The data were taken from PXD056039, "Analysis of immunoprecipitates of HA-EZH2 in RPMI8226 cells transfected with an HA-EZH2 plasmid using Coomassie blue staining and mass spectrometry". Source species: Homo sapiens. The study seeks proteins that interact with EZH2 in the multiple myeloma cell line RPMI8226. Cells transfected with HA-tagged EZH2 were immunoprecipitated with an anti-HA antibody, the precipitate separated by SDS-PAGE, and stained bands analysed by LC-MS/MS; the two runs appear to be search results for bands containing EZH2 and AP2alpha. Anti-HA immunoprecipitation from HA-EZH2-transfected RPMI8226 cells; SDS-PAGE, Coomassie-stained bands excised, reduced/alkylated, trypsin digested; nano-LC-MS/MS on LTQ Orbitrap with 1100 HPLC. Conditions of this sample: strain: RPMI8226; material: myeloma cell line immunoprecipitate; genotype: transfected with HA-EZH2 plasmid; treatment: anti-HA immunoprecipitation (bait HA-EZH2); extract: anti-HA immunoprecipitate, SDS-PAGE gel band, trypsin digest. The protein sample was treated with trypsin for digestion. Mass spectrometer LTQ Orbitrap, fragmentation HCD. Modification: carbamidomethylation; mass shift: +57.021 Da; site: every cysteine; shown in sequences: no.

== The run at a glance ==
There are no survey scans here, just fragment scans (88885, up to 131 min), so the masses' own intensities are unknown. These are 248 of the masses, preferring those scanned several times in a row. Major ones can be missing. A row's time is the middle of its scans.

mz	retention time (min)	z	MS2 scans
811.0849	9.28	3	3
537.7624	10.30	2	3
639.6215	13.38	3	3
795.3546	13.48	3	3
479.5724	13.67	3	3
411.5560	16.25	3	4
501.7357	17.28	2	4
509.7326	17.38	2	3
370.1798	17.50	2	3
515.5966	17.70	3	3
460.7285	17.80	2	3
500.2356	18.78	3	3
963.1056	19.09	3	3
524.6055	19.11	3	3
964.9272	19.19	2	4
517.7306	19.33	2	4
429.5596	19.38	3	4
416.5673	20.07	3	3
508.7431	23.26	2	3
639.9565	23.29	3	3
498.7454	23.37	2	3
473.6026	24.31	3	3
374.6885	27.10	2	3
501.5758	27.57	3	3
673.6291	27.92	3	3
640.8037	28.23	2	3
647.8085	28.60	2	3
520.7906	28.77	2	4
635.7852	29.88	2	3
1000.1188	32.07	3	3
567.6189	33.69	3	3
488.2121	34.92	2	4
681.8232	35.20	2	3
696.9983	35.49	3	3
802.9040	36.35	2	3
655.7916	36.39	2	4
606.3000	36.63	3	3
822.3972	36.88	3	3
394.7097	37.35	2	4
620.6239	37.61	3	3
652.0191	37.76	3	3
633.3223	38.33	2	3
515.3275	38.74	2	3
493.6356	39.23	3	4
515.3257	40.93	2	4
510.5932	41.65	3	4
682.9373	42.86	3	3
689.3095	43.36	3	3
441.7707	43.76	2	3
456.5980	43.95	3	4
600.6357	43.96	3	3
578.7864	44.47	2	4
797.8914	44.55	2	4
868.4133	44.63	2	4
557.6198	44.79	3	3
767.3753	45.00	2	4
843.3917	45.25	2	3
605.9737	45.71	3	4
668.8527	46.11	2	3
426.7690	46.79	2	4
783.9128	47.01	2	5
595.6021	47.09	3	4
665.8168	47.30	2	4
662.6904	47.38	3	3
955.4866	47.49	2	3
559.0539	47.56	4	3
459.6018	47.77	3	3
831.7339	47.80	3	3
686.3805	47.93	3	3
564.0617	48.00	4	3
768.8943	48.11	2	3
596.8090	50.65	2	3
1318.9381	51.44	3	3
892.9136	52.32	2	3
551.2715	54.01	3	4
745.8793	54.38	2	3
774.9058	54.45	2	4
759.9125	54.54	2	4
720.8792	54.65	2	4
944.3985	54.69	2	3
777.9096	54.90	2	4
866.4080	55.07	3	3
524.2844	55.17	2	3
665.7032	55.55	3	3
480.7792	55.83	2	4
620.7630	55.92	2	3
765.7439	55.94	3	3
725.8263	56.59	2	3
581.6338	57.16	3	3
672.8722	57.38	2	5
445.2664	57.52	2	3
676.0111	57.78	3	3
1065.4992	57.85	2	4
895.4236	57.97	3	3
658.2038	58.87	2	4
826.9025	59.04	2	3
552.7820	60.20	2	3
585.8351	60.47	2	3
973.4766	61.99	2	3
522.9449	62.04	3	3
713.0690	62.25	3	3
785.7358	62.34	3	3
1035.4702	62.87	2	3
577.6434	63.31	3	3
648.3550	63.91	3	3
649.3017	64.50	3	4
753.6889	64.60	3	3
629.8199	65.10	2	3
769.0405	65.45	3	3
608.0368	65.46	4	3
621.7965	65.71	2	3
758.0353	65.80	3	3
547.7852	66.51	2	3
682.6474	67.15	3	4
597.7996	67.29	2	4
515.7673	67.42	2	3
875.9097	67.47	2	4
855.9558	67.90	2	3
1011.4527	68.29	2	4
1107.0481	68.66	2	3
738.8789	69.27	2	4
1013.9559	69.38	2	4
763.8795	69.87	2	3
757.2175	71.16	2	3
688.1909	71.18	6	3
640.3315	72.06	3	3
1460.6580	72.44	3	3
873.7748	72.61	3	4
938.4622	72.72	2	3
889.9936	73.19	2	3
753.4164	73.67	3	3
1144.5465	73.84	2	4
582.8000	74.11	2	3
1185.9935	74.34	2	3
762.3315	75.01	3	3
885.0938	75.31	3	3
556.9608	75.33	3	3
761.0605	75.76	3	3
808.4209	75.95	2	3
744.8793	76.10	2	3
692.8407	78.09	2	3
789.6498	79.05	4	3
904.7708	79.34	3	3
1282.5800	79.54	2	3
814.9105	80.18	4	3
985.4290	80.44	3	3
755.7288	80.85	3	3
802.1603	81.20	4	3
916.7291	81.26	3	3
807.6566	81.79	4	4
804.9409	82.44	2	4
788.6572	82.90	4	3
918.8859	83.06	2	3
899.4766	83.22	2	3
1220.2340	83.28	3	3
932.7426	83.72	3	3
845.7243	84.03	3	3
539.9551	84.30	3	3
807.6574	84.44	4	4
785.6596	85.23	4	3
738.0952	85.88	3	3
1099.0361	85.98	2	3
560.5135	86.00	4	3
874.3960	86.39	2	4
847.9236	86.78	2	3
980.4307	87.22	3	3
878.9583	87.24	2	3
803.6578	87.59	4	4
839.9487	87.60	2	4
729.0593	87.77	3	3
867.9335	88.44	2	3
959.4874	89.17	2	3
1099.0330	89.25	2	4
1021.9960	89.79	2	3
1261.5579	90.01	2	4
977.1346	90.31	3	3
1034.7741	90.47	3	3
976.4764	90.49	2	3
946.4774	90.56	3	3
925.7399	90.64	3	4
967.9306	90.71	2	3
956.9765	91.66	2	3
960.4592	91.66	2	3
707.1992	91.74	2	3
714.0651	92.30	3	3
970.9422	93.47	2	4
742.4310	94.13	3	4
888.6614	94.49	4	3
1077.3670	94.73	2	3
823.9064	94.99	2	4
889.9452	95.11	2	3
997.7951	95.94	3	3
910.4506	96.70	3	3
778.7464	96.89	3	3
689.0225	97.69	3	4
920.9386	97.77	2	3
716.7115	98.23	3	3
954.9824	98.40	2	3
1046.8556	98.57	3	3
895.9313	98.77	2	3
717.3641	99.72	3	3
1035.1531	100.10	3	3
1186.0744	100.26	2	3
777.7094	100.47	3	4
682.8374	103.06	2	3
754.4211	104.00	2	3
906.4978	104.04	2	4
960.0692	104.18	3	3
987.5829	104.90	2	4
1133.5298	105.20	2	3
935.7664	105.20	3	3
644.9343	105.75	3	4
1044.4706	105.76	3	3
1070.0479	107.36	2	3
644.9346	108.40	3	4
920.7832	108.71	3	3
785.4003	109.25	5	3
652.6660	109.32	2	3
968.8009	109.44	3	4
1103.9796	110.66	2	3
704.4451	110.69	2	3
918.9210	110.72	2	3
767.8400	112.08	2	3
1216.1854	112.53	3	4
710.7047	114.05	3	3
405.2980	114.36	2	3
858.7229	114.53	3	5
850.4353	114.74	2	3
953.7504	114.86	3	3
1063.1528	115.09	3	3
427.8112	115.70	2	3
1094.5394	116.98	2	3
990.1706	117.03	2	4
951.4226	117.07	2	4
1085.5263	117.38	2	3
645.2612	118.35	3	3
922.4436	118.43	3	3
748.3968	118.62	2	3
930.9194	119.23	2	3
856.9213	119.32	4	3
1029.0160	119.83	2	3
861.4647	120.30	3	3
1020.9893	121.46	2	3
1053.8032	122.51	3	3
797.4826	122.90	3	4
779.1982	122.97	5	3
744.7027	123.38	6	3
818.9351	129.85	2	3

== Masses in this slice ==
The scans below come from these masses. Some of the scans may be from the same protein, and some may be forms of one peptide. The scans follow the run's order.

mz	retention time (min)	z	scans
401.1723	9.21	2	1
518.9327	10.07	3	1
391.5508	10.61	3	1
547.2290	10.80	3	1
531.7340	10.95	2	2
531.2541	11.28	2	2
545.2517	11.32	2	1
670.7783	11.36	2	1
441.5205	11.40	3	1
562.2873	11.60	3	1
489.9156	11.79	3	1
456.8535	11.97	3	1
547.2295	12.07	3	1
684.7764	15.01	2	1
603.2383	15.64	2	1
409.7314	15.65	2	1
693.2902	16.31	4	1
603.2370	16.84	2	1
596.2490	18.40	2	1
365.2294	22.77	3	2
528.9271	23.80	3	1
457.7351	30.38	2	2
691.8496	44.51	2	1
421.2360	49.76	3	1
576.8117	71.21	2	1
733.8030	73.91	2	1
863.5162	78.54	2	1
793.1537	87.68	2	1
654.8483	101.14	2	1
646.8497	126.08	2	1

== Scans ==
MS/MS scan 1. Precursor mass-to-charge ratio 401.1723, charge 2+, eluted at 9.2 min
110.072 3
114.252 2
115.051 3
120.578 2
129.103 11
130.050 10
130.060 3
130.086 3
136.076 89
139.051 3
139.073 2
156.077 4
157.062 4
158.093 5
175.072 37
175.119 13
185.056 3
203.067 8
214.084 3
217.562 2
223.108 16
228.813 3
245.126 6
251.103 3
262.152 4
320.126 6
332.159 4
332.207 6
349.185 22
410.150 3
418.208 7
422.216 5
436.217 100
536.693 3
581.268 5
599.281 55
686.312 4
Annotated peaks: 175.119 y1, 262.152 y2, 349.185 y3, 436.217 y4, 599.281 y5, 686.312 y6, 203.067 b2, 158.093 y1-NH3, 245.126 y2-NH3, 332.159 y3-NH3, 418.208 y4-H2O, 581.268 y5-H2O, 185.056 b2-H2O, 175.072 a2, 223.108 int(SY-CO), 251.103 int(SY), 136.076 imm Y
Candidate sequences:
#1 DSYSSSR - 99%
From: RNA-binding motif protein, X chromosome (RBMX, P38159) (or a close relative)

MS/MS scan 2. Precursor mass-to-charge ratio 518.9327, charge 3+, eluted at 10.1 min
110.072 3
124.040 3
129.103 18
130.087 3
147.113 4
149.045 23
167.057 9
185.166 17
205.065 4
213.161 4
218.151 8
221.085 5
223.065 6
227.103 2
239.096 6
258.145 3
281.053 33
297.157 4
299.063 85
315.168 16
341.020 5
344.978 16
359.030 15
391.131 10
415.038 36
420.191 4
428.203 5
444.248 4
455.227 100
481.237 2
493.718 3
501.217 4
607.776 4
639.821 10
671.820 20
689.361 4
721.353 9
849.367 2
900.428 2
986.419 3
Annotated peaks: 147.113 y1, 218.151 y2, 444.248 y4, 849.367 y7, 986.419 y8, 493.718 y8++, 607.776 y10++, 671.820 y11++, 721.353 y12++, 481.237 y12+++, 213.161 b2, 129.103 y1-H2O, 130.087 y1-NH3, 639.821 y11-CH4SO++, 689.361 y12-CH4SO++, 185.166 a2, 110.072 imm H
Candidate sequences:
#1 IVKVEHEEM(ox)PEAK - 99%
From: Protein Njmu-R1 (C17orf75, Q9HAS0)

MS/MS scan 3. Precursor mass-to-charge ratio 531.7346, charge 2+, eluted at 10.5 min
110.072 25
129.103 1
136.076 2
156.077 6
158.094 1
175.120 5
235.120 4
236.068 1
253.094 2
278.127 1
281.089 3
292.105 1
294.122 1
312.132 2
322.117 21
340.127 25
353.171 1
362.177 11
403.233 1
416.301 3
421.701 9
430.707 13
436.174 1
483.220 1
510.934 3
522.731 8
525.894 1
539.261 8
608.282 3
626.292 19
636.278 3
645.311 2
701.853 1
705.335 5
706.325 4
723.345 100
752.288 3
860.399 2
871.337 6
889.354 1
Annotated peaks: 175.120 y1, 539.261 y5, 626.292 y6, 723.345 y7, 362.177 y7++, 860.399 y8, 430.707 y8++, 340.127 b3, 158.094 y1-NH3, 608.282 y6-H2O, 705.335 y7-H2O, 706.325 y7-NH3, 353.171 y7-H2O++, 421.701 y8-H2O++, 322.117 b3-H2O, 312.132 a3, 522.731 precursor-H2O++, 235.120 int(HP), 253.094 int(DH), 110.072 imm H, 136.076 imm Y
Candidate sequences:
#1 SDHPSGGSYR - 99%
From: RNA-binding motif protein, X chromosome (RBMX, P38159) (or a close relative)

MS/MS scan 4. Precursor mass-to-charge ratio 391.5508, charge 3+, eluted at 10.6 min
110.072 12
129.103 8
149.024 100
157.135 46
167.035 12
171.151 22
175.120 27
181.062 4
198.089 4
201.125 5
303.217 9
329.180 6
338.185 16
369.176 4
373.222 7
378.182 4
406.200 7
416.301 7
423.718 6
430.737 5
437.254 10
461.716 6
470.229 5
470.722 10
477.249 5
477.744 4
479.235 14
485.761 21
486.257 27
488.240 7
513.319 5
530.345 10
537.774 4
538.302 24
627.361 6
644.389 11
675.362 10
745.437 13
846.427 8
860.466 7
Annotated peaks: 175.120 y1, 303.217 y2, 416.301 y3, 530.345 y4, 644.389 y5, 745.437 y6, 373.222 y6++, 860.466 y7, 430.737 y7++, 513.319 y4-NH3, 627.361 y5-NH3, 485.761 y8-H2O++, 486.257 y8-NH3++, 157.135 a2
Candidate sequences:
#1 AIQDTNNLKR - 99%
From: Protein Njmu-R1 (C17orf75, Q9HAS0)

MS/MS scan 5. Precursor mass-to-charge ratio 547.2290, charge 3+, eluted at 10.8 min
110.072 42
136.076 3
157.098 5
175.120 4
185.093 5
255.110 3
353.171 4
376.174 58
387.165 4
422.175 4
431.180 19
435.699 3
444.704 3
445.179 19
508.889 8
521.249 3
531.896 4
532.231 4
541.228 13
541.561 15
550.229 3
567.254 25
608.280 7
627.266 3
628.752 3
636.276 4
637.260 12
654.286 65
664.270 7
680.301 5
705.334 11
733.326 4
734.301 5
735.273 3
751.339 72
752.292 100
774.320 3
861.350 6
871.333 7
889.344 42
Annotated peaks: 175.120 y1, 567.254 y5, 654.286 y6, 751.339 y7, 376.174 y7++, 444.704 y8++, 627.266 y11++, 508.889 y13+++, 387.165 b3, 550.229 b4, 637.260 b5, 752.292 b6, 889.344 b7, 445.179 b7++, 636.276 y6-H2O, 733.326 y7-H2O, 435.699 y8-H2O++, 255.110 b2-NH3, 871.333 b7-H2O, 861.350 a7, 541.228 precursor-H2O+++, 541.561 precursor-NH3+++, 157.098 int(PS-CO), 185.093 int(PS), 110.072 imm H, 136.076 imm Y
Candidate sequences:
#1 DRDYSDHPSGGS(fo)YR - 80%
#2 DRDYSDHPS(fo)GGSYR - 5%
Too few site-determining ions to place the modification firmly.
From: RNA-binding motif protein, X chromosome (RBMX, P38159) (or a close relative)

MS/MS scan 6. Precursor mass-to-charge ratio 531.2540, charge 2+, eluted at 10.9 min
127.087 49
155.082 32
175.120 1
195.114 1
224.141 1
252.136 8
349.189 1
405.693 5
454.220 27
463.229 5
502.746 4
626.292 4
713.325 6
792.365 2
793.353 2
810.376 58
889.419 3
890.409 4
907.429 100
Annotated peaks: 175.120 y1, 463.229 y5, 626.292 y6, 810.376 y8, 405.693 y8++, 907.429 y9, 454.220 y9++, 502.746 y10++, 155.082 b2, 252.136 b3, 349.189 b4, 713.325 b8, 792.365 y8-H2O, 793.353 y8-NH3, 889.419 y9-H2O, 890.409 y9-NH3, 127.087 a2, 224.141 a3, 195.114 int(PP)
Candidate sequences:
#1 GPPPSYGGSSR - 99%
From: RNA-binding motif protein, X chromosome (RBMX, P38159) (or a close relative)

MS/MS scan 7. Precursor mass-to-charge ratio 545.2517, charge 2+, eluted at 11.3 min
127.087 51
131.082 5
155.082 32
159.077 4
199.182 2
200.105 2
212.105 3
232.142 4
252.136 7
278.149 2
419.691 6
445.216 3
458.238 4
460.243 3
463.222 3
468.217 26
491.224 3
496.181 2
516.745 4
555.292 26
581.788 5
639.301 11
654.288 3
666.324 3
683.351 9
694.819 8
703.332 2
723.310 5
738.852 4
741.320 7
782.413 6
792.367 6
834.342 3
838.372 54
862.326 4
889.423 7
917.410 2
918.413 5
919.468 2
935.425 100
Annotated peaks: 491.224 y5, 654.288 y6, 741.320 y7, 838.372 y8, 419.691 y8++, 935.425 y9, 468.217 y9++, 516.745 y10++, 155.082 b2, 252.136 b3, 723.310 y7-H2O, 917.410 y9-H2O, 127.087 a2
Candidate sequences:
#1 GPPPSYGGS(fo)SR - 40%
#2 GPPPSYGGSS(fo)R - 40%
Too few site-determining ions to place the modification firmly.
From: RNA-binding motif protein, X chromosome (RBMX, P38159) (or a close relative), if the peptide is right

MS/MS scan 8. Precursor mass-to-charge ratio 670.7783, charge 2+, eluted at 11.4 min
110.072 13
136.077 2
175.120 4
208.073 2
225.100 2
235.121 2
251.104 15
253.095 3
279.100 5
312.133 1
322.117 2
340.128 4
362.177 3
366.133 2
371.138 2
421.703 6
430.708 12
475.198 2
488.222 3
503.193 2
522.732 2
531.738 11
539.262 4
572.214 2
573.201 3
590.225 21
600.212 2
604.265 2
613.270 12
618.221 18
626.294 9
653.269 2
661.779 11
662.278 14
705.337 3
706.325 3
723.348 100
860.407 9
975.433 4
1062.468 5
Against scan 3, this peptide measures about 278.09 Da heavier. The peaks in common include that scan's y1, y5, y6, y7, y7++, y8 and y8++. Shifted by that mass: that scan's b3 to 618.221 (b5 here).
Annotated peaks: 175.120 y1, 539.262 y5, 626.294 y6, 723.348 y7, 362.177 y7++, 860.407 y8, 430.708 y8++, 975.433 y9, 488.222 y9++, 1062.468 y10, 531.738 y10++, 613.270 y11++, 279.100 b2, 366.133 b3, 618.221 b5, 705.337 y7-H2O, 706.325 y7-NH3, 421.703 y8-H2O++, 522.732 y10-H2O++, 604.265 y11-H2O++, 600.212 b5-H2O, 251.104 a2, 590.225 a5, 661.779 precursor-H2O++, 225.100 int(DH-CO), 235.121 int(HP), 253.095 int(DH), 322.117 int(SDH-H2O), 340.128 int(SDH), 503.193 int(YSDH), 110.072 imm H, 136.077 imm Y, 662.278 precursor-H2O++ isotope
Candidate sequences:
#1 DYSDHPSGGSYR - 99%
From: RNA-binding motif protein, X chromosome (RBMX, P38159) (or a close relative)

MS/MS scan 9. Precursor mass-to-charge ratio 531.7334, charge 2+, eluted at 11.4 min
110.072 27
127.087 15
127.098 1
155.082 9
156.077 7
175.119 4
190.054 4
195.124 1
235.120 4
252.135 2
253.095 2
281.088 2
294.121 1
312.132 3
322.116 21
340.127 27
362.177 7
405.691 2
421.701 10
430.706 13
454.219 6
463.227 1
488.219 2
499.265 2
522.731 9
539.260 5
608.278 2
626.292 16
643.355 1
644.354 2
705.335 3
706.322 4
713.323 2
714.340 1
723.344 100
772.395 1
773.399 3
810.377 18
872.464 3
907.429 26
Same precursor as scan 3. The peaks in common include that scan's b3, y1, y5, y6, y7, y7++ and y8++.
Annotated peaks: 175.119 y1, 539.260 y5, 626.292 y6, 723.344 y7, 362.177 y7++, 430.706 y8++, 488.219 y9++, 340.127 b3, 608.278 y6-H2O, 705.335 y7-H2O, 706.322 y7-NH3, 421.701 y8-H2O++, 322.116 b3-H2O, 312.132 a3, 522.731 precursor-H2O++, 235.120 int(HP), 253.095 int(DH), 110.072 imm H
Candidate sequences:
#1 SDHPSGGSYR - 99%
From: RNA-binding motif protein, X chromosome (RBMX, P38159) (or a close relative)

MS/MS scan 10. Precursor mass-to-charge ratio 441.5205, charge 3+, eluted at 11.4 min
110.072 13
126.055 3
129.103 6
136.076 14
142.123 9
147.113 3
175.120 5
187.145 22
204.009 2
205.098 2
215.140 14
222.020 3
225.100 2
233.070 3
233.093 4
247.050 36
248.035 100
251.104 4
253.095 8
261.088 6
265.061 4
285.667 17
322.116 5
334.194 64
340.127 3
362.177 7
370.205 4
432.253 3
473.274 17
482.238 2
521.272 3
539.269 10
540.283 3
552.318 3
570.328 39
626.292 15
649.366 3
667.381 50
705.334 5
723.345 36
Annotated peaks: 175.120 y1, 482.238 y4, 626.292 y6, 723.345 y7, 362.177 y7++, 261.088 b2, 705.334 y7-H2O, 340.127 b6-H2O++, 233.093 a2, 110.072 imm H, 136.076 imm Y
Candidate sequences:
#1 D(-h2o)YSDHPSGGSYR - 35%
From: RNA-binding motif protein, X chromosome (RBMX, P38159) (or a close relative), if the peptide is right

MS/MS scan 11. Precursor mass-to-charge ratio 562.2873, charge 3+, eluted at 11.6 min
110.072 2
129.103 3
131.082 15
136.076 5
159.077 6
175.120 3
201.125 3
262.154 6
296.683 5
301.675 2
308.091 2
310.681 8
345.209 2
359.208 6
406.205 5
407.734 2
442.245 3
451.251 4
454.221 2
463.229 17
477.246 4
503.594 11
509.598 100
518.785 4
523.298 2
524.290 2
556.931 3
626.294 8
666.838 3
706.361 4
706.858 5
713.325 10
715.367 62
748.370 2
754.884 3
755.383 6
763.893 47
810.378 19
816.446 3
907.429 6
Compared with scan 6, the neutral mass is about 623.35 Da heavier. Shared peaks include scan 6's y1, y5, y6, y8 and y9.
Annotated peaks: 175.120 y1, 262.154 y2, 406.205 y4, 463.229 y5, 626.294 y6, 713.325 y7, 810.378 y8, 907.429 y9, 666.838 y13++, 715.367 y14++, 477.246 y14+++, 763.893 y15++, 509.598 y15+++, 159.077 b2, 706.361 y14-H2O++, 706.858 y14-NH3++, 754.884 y15-H2O++, 755.383 y15-NH3++, 131.082 a2, 523.298 int(PPTR(me)G), 136.076 imm Y
Candidate sequences:
#1 SAPPTR(me)GPPPSYGGSSR - 85%
From: RNA-binding motif protein, X chromosome (RBMX, P38159)

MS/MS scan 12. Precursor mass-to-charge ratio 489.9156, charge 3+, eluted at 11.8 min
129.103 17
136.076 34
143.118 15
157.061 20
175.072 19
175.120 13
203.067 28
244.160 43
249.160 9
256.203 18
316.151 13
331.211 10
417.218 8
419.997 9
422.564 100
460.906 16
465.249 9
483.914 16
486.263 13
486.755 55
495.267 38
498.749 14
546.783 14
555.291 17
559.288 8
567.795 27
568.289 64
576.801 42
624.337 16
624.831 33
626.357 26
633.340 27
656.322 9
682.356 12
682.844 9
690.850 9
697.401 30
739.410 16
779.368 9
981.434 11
Annotated peaks: 175.120 y1, 331.211 y3, 244.160 y4++, 495.267 y9++, 576.801 y10++, 633.340 y11++, 422.564 y11+++, 690.850 y12++, 460.906 y12+++, 203.067 b2, 316.151 b3, 981.434 b9, 486.263 y9-H2O++, 486.755 y9-NH3++, 567.795 y10-H2O++, 568.289 y10-NH3++, 624.337 y11-H2O++, 624.831 y11-NH3++, 175.072 a2, 483.914 precursor-H2O+++, 136.076 imm Y
Candidate sequences:
#1 SDLYSSGRDRVGR - 99%
From: RNA-binding motif protein, X chromosome (RBMX, P38159)

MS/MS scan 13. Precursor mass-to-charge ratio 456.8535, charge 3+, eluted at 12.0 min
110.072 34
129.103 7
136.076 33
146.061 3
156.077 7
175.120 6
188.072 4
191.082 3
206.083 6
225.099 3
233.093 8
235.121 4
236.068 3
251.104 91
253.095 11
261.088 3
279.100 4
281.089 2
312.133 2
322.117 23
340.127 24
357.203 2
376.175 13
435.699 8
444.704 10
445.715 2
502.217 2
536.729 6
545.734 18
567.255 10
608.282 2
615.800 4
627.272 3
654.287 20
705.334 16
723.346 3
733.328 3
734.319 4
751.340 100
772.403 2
Relative to scan 8, this peptide measures about 28.00 Da heavier. Shared peaks include scan 8's b2 and y1. Shifted by that mass, divided by the ion's charge: that scan's y5 to 567.255, y6 to 654.287, y7 to 751.340, y7++ to 376.175, y8++ to 444.704.
Annotated peaks: 175.120 y1, 567.255 y5, 654.287 y6, 751.340 y7, 376.175 y7++, 444.704 y8++, 502.217 y9++, 545.734 y10++, 627.272 y11++, 279.100 b2, 733.328 y7-H2O, 734.319 y7-NH3, 435.699 y8-H2O++, 536.729 y10-H2O++, 261.088 b2-H2O, 251.104 a2, 225.099 int(DH-CO), 235.121 int(HP), 253.095 int(DH), 322.117 int(SDH-H2O), 340.127 int(SDH), 110.072 imm H, 136.076 imm Y
Candidate sequences:
#1 DYSDHPSGGS(fo)YR - 85%
From: RNA-binding motif protein, X chromosome (RBMX, P38159) (or a close relative)

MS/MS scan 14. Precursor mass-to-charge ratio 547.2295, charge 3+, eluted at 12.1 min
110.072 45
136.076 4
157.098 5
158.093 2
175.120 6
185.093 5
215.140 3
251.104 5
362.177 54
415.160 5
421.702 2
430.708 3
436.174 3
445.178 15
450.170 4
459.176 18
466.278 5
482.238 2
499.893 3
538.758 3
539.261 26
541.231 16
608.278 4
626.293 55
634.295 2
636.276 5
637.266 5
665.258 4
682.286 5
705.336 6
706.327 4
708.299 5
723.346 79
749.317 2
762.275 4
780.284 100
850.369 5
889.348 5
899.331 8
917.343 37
Relative to scan 8, the neutral mass is about 299.12 Da heavier. The peaks in common include scan 8's y1, y5, y6, y7, y7++ and y8++. Moved by the same mass: that scan's b3 to 665.258 (b5 here), b5 to 917.343 (b7 here).
Annotated peaks: 175.120 y1, 482.238 y4, 539.261 y5, 626.293 y6, 723.346 y7, 362.177 y7++, 430.708 y8++, 415.160 b3, 665.258 b5, 780.284 b6, 917.343 b7, 459.176 b7++, 158.093 y1-NH3, 608.278 y6-H2O, 705.336 y7-H2O, 421.702 y8-H2O++, 762.275 b6-H2O, 899.331 b7-H2O, 450.170 b7-H2O++, 637.266 a5, 889.348 a7, 541.231 precursor-H2O+++, 157.098 int(PS-CO), 185.093 int(PS), 251.104 int(YS), 110.072 imm H, 136.076 imm Y
Candidate sequences:
#1 (fo)-DRDYSDHPSGGSYR - 90%
From: RNA-binding motif protein, X chromosome (RBMX, P38159) (or a close relative)

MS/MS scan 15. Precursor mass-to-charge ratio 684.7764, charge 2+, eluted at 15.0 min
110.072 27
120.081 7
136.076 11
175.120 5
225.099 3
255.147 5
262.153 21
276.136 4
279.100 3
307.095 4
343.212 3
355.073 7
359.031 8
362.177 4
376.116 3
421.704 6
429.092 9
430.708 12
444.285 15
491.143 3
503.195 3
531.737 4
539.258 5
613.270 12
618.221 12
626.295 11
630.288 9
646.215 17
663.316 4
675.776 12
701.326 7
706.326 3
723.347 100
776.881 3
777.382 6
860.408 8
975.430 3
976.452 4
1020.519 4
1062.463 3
Against scan 8, the neutral mass is about 28.00 Da heavier. Shared peaks include scan 8's y7, y7++, y8, y8++, y9, y10, y10++ and y11++. Moved by the same mass: scan 8's b2 to 307.095, b5 to 646.215.
Annotated peaks: 175.120 y1, 539.258 y5, 626.295 y6, 723.347 y7, 362.177 y7++, 860.408 y8, 430.708 y8++, 975.430 y9, 1062.463 y10, 531.737 y10++, 613.270 y11++, 307.095 b2, 646.215 b5, 706.326 y7-NH3, 421.704 y8-H2O++, 376.116 b3-H2O, 491.143 b4-H2O, 279.100 a2, 618.221 a5, 675.776 precursor-H2O++, 503.195 int(YSDH), 110.072 imm H, 136.076 imm Y
Candidate sequences:
#1 (fo)-DYSDHPSGGSYR - 85%
From: RNA-binding motif protein, X chromosome (RBMX, P38159) (or a close relative)

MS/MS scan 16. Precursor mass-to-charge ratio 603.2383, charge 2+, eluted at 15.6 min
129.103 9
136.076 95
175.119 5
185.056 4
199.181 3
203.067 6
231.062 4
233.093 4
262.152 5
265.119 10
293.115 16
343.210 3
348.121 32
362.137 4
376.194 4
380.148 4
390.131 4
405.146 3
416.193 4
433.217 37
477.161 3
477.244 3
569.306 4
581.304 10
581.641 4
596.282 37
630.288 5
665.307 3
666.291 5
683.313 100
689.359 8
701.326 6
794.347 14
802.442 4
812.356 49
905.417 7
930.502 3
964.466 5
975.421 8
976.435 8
Annotated peaks: 175.119 y1, 262.152 y2, 376.194 y3, 433.217 y4, 596.282 y5, 683.313 y6, 812.356 y7, 975.421 y8, 231.062 b2, 416.193 y4-NH3, 665.307 y6-H2O, 666.291 y6-NH3, 794.347 y7-H2O, 203.067 a2, 265.119 int(YE-CO), 293.115 int(YE), 362.137 int(SYE-H2O), 380.148 int(SYE), 136.076 imm Y
Candidate sequences:
#1 (fo)-DSYESYGNSR - 70%
#2 DS(fo)YESYGNSR - 20%
Too few site-determining ions to place the modification firmly.
From: RNA-binding motif protein, X chromosome (RBMX, P38159) (or a close relative)

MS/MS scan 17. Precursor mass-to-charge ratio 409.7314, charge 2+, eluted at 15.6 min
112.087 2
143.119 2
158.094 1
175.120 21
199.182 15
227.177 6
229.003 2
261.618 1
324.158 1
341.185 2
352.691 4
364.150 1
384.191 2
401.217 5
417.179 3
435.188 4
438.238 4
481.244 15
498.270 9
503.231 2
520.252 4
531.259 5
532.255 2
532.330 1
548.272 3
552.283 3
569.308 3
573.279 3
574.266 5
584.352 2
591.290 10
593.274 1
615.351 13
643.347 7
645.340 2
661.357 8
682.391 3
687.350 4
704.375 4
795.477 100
Annotated peaks: 175.120 y1, 531.259 b5, 158.094 y1-NH3, 401.217 precursor-NH3++, 112.087 imm R-NH3
Candidate sequences:
#1 KMEAAIR - 45%
#2 QPASFIR - 5%
More than one peptide fits the precursor and some of the fragments.
From: Arylsulfatase H (ARSH, Q5FYA8), if the peptide is right

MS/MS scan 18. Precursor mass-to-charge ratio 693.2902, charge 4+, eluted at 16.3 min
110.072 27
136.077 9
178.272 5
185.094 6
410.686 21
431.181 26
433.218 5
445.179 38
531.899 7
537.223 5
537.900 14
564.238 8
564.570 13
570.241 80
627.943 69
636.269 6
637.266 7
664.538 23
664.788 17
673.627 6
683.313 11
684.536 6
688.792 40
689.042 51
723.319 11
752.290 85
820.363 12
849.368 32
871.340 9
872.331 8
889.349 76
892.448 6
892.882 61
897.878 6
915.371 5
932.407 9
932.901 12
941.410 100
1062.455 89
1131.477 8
Annotated peaks: 433.218 y4, 683.313 y6, 1062.455 y9, 849.368 y15++, 892.882 y16++, 941.410 y17++, 627.943 y17+++, 673.627 y18+++, 664.538 y23++++, 637.266 b5, 752.290 b6, 889.349 b7, 445.179 b7++, 537.223 b9++, 531.899 b14+++, 570.241 b15+++, 932.407 y17-H2O++, 932.901 y17-NH3++, 871.340 b7-H2O, 872.331 b7-NH3, 688.792 precursor-H2O++++, 689.042 precursor-NH3++++, 185.094 int(PS), 110.072 imm H, 136.077 imm Y, 664.788 y23++++ isotope
Candidate sequences:
#1 DRDYSDHPSGGSYRDSYESYGNSR - 90%
From: RNA-binding motif protein, X chromosome (RBMX, P38159) (or a close relative)

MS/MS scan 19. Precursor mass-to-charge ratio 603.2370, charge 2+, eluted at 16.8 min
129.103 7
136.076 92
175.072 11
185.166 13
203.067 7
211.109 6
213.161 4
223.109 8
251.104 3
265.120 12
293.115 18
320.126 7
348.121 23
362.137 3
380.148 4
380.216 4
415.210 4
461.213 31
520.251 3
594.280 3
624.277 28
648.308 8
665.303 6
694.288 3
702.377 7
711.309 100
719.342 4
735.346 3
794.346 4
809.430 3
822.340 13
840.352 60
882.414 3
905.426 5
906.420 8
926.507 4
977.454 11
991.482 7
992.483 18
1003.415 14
Annotated peaks: 461.213 y4, 624.277 y5, 711.309 y6, 840.352 y7, 1003.415 y8, 203.067 b2, 694.288 y6-NH3, 822.340 y7-H2O, 348.121 b3-H2O, 175.072 a2, 223.109 int(SY-CO), 251.104 int(SY), 265.120 int(YE-CO), 293.115 int(YE), 362.137 int(SYE-H2O), 380.148 int(SYE), 136.076 imm Y
Candidate sequences:
#1 DSYESYGNS(fo)R - 85%
From: RNA-binding motif protein, X chromosome (RBMX, P38159) (or a close relative)

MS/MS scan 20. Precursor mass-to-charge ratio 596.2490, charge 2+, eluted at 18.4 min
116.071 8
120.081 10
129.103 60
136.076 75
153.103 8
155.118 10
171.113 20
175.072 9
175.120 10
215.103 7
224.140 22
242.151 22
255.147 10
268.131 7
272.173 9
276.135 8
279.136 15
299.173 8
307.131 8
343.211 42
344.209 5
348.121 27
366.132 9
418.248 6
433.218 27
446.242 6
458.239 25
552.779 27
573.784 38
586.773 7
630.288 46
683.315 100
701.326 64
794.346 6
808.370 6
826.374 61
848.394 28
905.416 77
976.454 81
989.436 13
Annotated peaks: 175.120 y1, 433.218 y4, 683.315 y6, 826.374 y7, 989.436 y8, 366.132 b3, 808.370 y7-H2O, 348.121 b3-H2O, 175.072 a2, 136.076 imm Y
Candidate sequences:
#1 DSYE(me)SYGNSR - 90%
From: RNA-binding motif protein, X chromosome (RBMX, P38159) (or a close relative)

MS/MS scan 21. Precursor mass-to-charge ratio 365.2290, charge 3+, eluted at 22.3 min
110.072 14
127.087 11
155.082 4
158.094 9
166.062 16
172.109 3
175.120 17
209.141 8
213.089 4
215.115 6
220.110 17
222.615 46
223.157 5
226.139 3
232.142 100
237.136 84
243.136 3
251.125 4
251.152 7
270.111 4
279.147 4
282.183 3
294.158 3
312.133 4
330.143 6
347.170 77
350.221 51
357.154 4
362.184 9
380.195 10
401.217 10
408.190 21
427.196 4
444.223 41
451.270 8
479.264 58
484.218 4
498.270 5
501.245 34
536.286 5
Annotated peaks: 175.120 y1, 243.136 b2, 158.094 y1-NH3, 110.072 imm H
Candidate sequences:
#1 ELLHLVTLR - 75%
From: Calpain-13 (CAPN13, Q6MZZ7), if the peptide is right

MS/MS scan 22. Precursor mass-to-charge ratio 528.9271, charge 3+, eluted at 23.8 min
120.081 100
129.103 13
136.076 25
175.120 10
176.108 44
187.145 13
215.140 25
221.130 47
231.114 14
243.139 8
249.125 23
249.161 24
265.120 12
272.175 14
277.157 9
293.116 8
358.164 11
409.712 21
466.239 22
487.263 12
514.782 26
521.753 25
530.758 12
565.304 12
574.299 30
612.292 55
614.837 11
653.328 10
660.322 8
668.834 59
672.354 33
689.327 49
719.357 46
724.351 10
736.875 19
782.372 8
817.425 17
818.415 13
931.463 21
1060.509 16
Annotated peaks: 175.120 y1, 272.175 y2, 487.263 y4, 574.299 y5, 689.327 y6, 817.425 y7, 931.463 y8, 466.239 y8++, 1060.509 y9, 530.758 y9++, 612.292 y10++, 668.834 y11++, 719.357 y12++, 249.125 b2, 521.753 y9-H2O++, 660.322 y11-NH3++, 231.114 b2-H2O, 221.130 a2, 187.145 int(TL-CO), 215.140 int(TL), 249.161 int(LY-CO), 265.120 int(YE-CO), 277.157 int(LY), 293.116 int(YE), 120.081 imm F, 136.076 imm Y
Candidate sequences:
#1 FTLYENKDSTNPR - 99%
From: DNA-directed RNA polymerase I subunit RPA49 (POLR1E, Q9GZS1)

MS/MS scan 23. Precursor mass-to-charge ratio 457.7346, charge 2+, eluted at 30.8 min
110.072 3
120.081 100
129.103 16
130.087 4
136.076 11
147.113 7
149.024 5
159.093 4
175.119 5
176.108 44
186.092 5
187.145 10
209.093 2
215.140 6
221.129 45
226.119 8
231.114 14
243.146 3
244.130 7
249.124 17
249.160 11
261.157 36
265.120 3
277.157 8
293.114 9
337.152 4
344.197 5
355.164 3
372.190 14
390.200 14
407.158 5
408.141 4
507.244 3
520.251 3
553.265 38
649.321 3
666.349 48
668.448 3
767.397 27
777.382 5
Relative to scan 22, this peptide measures about 670.30 Da lighter. Shared peaks include scan 22's b2. Moved by the same mass: scan 22's y8 to 261.157 (y2 here), y9 to 390.200 (y3 here).
Annotated peaks: 147.113 y1, 261.157 y2, 390.200 y3, 553.265 y4, 666.349 y5, 767.397 y6, 249.124 b2, 129.103 y1-H2O, 130.087 y1-NH3, 243.146 y2-H2O, 244.130 y2-NH3, 372.190 y3-H2O, 649.321 y5-NH3, 231.114 b2-H2O, 344.197 b3-H2O, 221.129 a2, 187.145 int(TL-CO), 215.140 int(TL), 249.160 int(LY-CO), 265.120 int(YE-CO), 277.157 int(LY), 293.114 int(YE), 407.158 int(YEN), 507.244 int(TLYE), 120.081 imm F, 136.076 imm Y
Candidate sequences:
#1 FTLYENK - 99%
From: DNA-directed RNA polymerase I subunit RPA49 (POLR1E, Q9GZS1)

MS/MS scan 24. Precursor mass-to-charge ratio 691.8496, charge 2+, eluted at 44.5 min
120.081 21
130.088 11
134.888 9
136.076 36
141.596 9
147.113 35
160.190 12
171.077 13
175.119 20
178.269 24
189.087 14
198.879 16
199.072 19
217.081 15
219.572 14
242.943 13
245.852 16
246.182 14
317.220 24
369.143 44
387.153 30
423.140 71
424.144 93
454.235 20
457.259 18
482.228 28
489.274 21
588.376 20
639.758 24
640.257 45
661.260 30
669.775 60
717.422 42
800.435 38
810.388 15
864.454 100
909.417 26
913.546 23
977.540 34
Annotated peaks: 147.113 y1, 246.182 y2, 317.220 y3, 588.376 y6, 717.422 y7, 864.454 y8, 977.540 y9, 489.274 y9++, 217.081 b2, 130.088 y1-NH3, 913.546 y9-CH4SO, 199.072 b2-H2O, 387.153 b4-H2O, 189.087 a2
Candidate sequences:
#1 ESSTLM(ox)ESLAAVK as its M+1 isotope - 99%
From: Zinc finger protein 696 (ZNF696, Q9H7X3)

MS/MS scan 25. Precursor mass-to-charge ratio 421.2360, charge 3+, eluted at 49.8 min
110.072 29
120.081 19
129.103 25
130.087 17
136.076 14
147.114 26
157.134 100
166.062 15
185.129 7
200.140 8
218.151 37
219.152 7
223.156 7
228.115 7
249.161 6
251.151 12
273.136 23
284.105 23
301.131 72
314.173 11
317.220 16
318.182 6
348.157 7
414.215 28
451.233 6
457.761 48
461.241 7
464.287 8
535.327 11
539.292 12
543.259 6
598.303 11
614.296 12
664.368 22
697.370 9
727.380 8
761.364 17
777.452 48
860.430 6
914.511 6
Annotated peaks: 147.114 y1, 218.151 y2, 317.220 y3, 464.287 y4, 535.327 y5, 664.368 y6, 777.452 y7, 914.511 y8, 457.761 y8++, 539.292 y9++, 185.129 b2, 727.380 b6, 129.103 y1-H2O, 130.087 y1-NH3, 200.140 y2-H2O, 157.134 a2, 223.156 int(HL-CO), 251.151 int(HL), 273.136 int(YH-CO), 301.131 int(YH), 314.173 int(LEA), 318.182 int(AFV), 348.157 int(EAF), 414.215 int(IYH), 451.233 int(HLEA), 461.241 int(LEAF), 543.259 int(YHLE), 110.072 imm H, 120.081 imm F, 136.076 imm Y, 219.152 y2 isotope
Candidate sequences:
#1 AIYHLEAFVAK - 99%
From: Replication factor C subunit 3 (RFC3, P40938)

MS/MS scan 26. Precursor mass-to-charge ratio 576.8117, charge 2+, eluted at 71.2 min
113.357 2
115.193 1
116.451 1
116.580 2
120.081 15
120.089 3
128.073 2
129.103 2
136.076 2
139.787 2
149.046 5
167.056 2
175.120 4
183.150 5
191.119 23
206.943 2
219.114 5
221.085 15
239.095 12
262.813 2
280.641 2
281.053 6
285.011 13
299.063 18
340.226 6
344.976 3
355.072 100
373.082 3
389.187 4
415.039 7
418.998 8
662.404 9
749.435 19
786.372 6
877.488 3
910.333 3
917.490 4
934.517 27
Annotated peaks: 175.120 y1, 662.404 y5, 749.435 y6, 877.488 y7, 934.517 y8, 219.114 b2, 917.490 y8-NH3, 191.119 a2, 120.081 imm F
Candidate sequences:
#1 AFGQSFNLLR - 99%
From: Zinc finger protein 696 (ZNF696, Q9H7X3)

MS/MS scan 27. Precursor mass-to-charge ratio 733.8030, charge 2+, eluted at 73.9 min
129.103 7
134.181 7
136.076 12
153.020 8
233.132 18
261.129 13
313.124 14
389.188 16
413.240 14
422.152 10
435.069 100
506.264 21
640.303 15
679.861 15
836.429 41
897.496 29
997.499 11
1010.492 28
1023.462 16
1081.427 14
Annotated peaks: 313.124 y2, 1023.462 b9
Candidate sequences:
#1 KFM(ox)EDGLEGMM(ox)F - 45%
#2 KFMEDGLEGM(ox)M(ox)F - 10%
Too few site-determining ions to place the modification firmly.
From: Replication factor C subunit 3 (RFC3, P40938), if the peptide is right

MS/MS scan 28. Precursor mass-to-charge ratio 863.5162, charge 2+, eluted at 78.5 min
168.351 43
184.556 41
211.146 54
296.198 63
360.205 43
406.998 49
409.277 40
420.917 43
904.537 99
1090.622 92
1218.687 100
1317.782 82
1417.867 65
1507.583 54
Annotated peaks: 904.537 y8, 1090.622 y10, 1218.687 y11, 211.146 b2, 409.277 b4, 296.198 int(PVV)
Candidate sequences:
#1 IPVVVQSVPVVYTAVR - 90%
From: Krueppel-like factor 12 (KLF12, Q9Y4X4)

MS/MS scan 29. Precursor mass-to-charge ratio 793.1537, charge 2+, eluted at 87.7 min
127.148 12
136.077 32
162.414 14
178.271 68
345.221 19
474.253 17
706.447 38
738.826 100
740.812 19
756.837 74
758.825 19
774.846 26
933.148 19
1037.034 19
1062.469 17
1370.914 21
Annotated peaks: none
Candidate sequences: no reliable match

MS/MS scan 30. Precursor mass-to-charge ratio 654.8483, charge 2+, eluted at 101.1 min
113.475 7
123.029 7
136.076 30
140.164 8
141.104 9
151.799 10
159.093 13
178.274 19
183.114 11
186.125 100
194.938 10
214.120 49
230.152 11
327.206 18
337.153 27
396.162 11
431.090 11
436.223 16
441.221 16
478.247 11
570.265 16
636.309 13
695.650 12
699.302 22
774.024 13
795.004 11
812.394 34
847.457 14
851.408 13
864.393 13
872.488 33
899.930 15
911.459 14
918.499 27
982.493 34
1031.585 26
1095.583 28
Annotated peaks: 441.221 y3, 570.265 y4, 699.302 y5, 812.394 y6, 911.459 y7, 982.493 y8, 1095.583 y9, 214.120 b2, 327.206 b3, 230.152 y2-CH4SO, 847.457 y7-CH4SO, 918.499 y8-CH4SO, 1031.585 y9-CH4SO, 186.125 a2
Candidate sequences:
#1 NVIAVLEEFM(ox)K - 99%
From: Protein Njmu-R1 (C17orf75, Q9HAS0)

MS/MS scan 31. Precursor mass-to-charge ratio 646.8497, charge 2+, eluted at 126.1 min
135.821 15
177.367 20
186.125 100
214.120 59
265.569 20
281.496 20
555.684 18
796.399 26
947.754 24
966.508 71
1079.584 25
Compared with scan 30, the neutral mass is about 16.00 Da lighter. Shared peaks include scan 30's b2. Moved by the same mass: that scan's y6 to 796.399, y8 to 966.508, y9 to 1079.584.
Annotated peaks: 796.399 y6, 966.508 y8, 1079.584 y9, 214.120 b2, 186.125 a2
Candidate sequences:
#1 NVIAVLEEFMK - 90%
From: Protein Njmu-R1 (C17orf75, Q9HAS0)

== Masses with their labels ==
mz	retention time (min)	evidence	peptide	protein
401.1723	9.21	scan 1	DSYSSSR	RBMX (or a close relative)
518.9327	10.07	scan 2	IVKVEHEEM(ox)PEAK	C17orf75
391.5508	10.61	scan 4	AIQDTNNLKR	C17orf75
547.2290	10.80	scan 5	DRDYSDHPSGGS(fo)YR (site uncertain)	RBMX (or a close relative)
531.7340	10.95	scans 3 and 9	SDHPSGGSYR	RBMX (or a close relative)
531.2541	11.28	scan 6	GPPPSYGGSSR	RBMX (or a close relative)
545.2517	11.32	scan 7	GPPPSYGGS(fo)SR (only a guess)	RBMX (or a close relative), if the peptide is right
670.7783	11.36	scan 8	DYSDHPSGGSYR	RBMX (or a close relative)
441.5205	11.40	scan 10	D(-h2o)YSDHPSGGSYR (only a guess)	RBMX (or a close relative), if the peptide is right
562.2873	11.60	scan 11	SAPPTR(me)GPPPSYGGSSR	RBMX
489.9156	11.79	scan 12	SDLYSSGRDRVGR	RBMX
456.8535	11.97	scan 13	DYSDHPSGGS(fo)YR	RBMX (or a close relative)
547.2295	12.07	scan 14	(fo)-DRDYSDHPSGGSYR	RBMX (or a close relative)
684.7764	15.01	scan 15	(fo)-DYSDHPSGGSYR	RBMX (or a close relative)
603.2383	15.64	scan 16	(fo)-DSYESYGNSR (site uncertain)	RBMX (or a close relative)
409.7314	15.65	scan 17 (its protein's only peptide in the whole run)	KMEAAIR (only a guess)	ARSH, if the peptide is right (rests on one peptide)
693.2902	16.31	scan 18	DRDYSDHPSGGSYRDSYESYGNSR	RBMX (or a close relative)
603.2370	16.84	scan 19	DSYESYGNS(fo)R	RBMX (or a close relative)
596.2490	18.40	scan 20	DSYE(me)SYGNSR	RBMX (or a close relative)
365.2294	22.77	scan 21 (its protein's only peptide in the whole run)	ELLHLVTLR (uncertain)	CAPN13, if the peptide is right (rests on one peptide)
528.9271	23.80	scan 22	FTLYENKDSTNPR	POLR1E
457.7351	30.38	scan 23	FTLYENK	POLR1E
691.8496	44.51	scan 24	ESSTLM(ox)ESLAAVK as its M+1 isotope	ZNF696
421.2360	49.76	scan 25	AIYHLEAFVAK	RFC3
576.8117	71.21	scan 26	AFGQSFNLLR	ZNF696
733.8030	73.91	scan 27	KFM(ox)EDGLEGMM(ox)F (only a guess)	RFC3, if the peptide is right
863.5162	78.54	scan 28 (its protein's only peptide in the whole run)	IPVVVQSVPVVYTAVR	KLF12 (rests on one peptide)
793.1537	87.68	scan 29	no label	-
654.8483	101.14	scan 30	NVIAVLEEFM(ox)K	C17orf75
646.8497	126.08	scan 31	NVIAVLEEFMK	C17orf75

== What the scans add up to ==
- Scans 1, 3, 5, 6, 8, 9, 11, 12, 13, 14, 15, 16, 18, 19 and 20: 9 peptides of RNA-binding motif protein, X chromosome (RBMX, P38159). These scans cover residues 269-309 and 325-344 of its 391 residues. 7 of the peptides could also come from a close relative. Scans 7 and 10 may belong here too.
- Scans 2, 4, 30 and 31: 3 peptides of Protein Njmu-R1 (C17orf75, Q9HAS0). These scans cover residues 326-335 and 366-389 of its 396 residues.
- Scans 22 and 23: 2 peptides of DNA-directed RNA polymerase I subunit RPA49 (POLR1E, Q9GZS1). These scans cover residues 41-53 of its 419 residues.
- Scans 24 and 26: 2 peptides of Zinc finger protein 696 (ZNF696, Q9H7X3). These scans cover residues 12-24 and 189-198 of its 374 residues.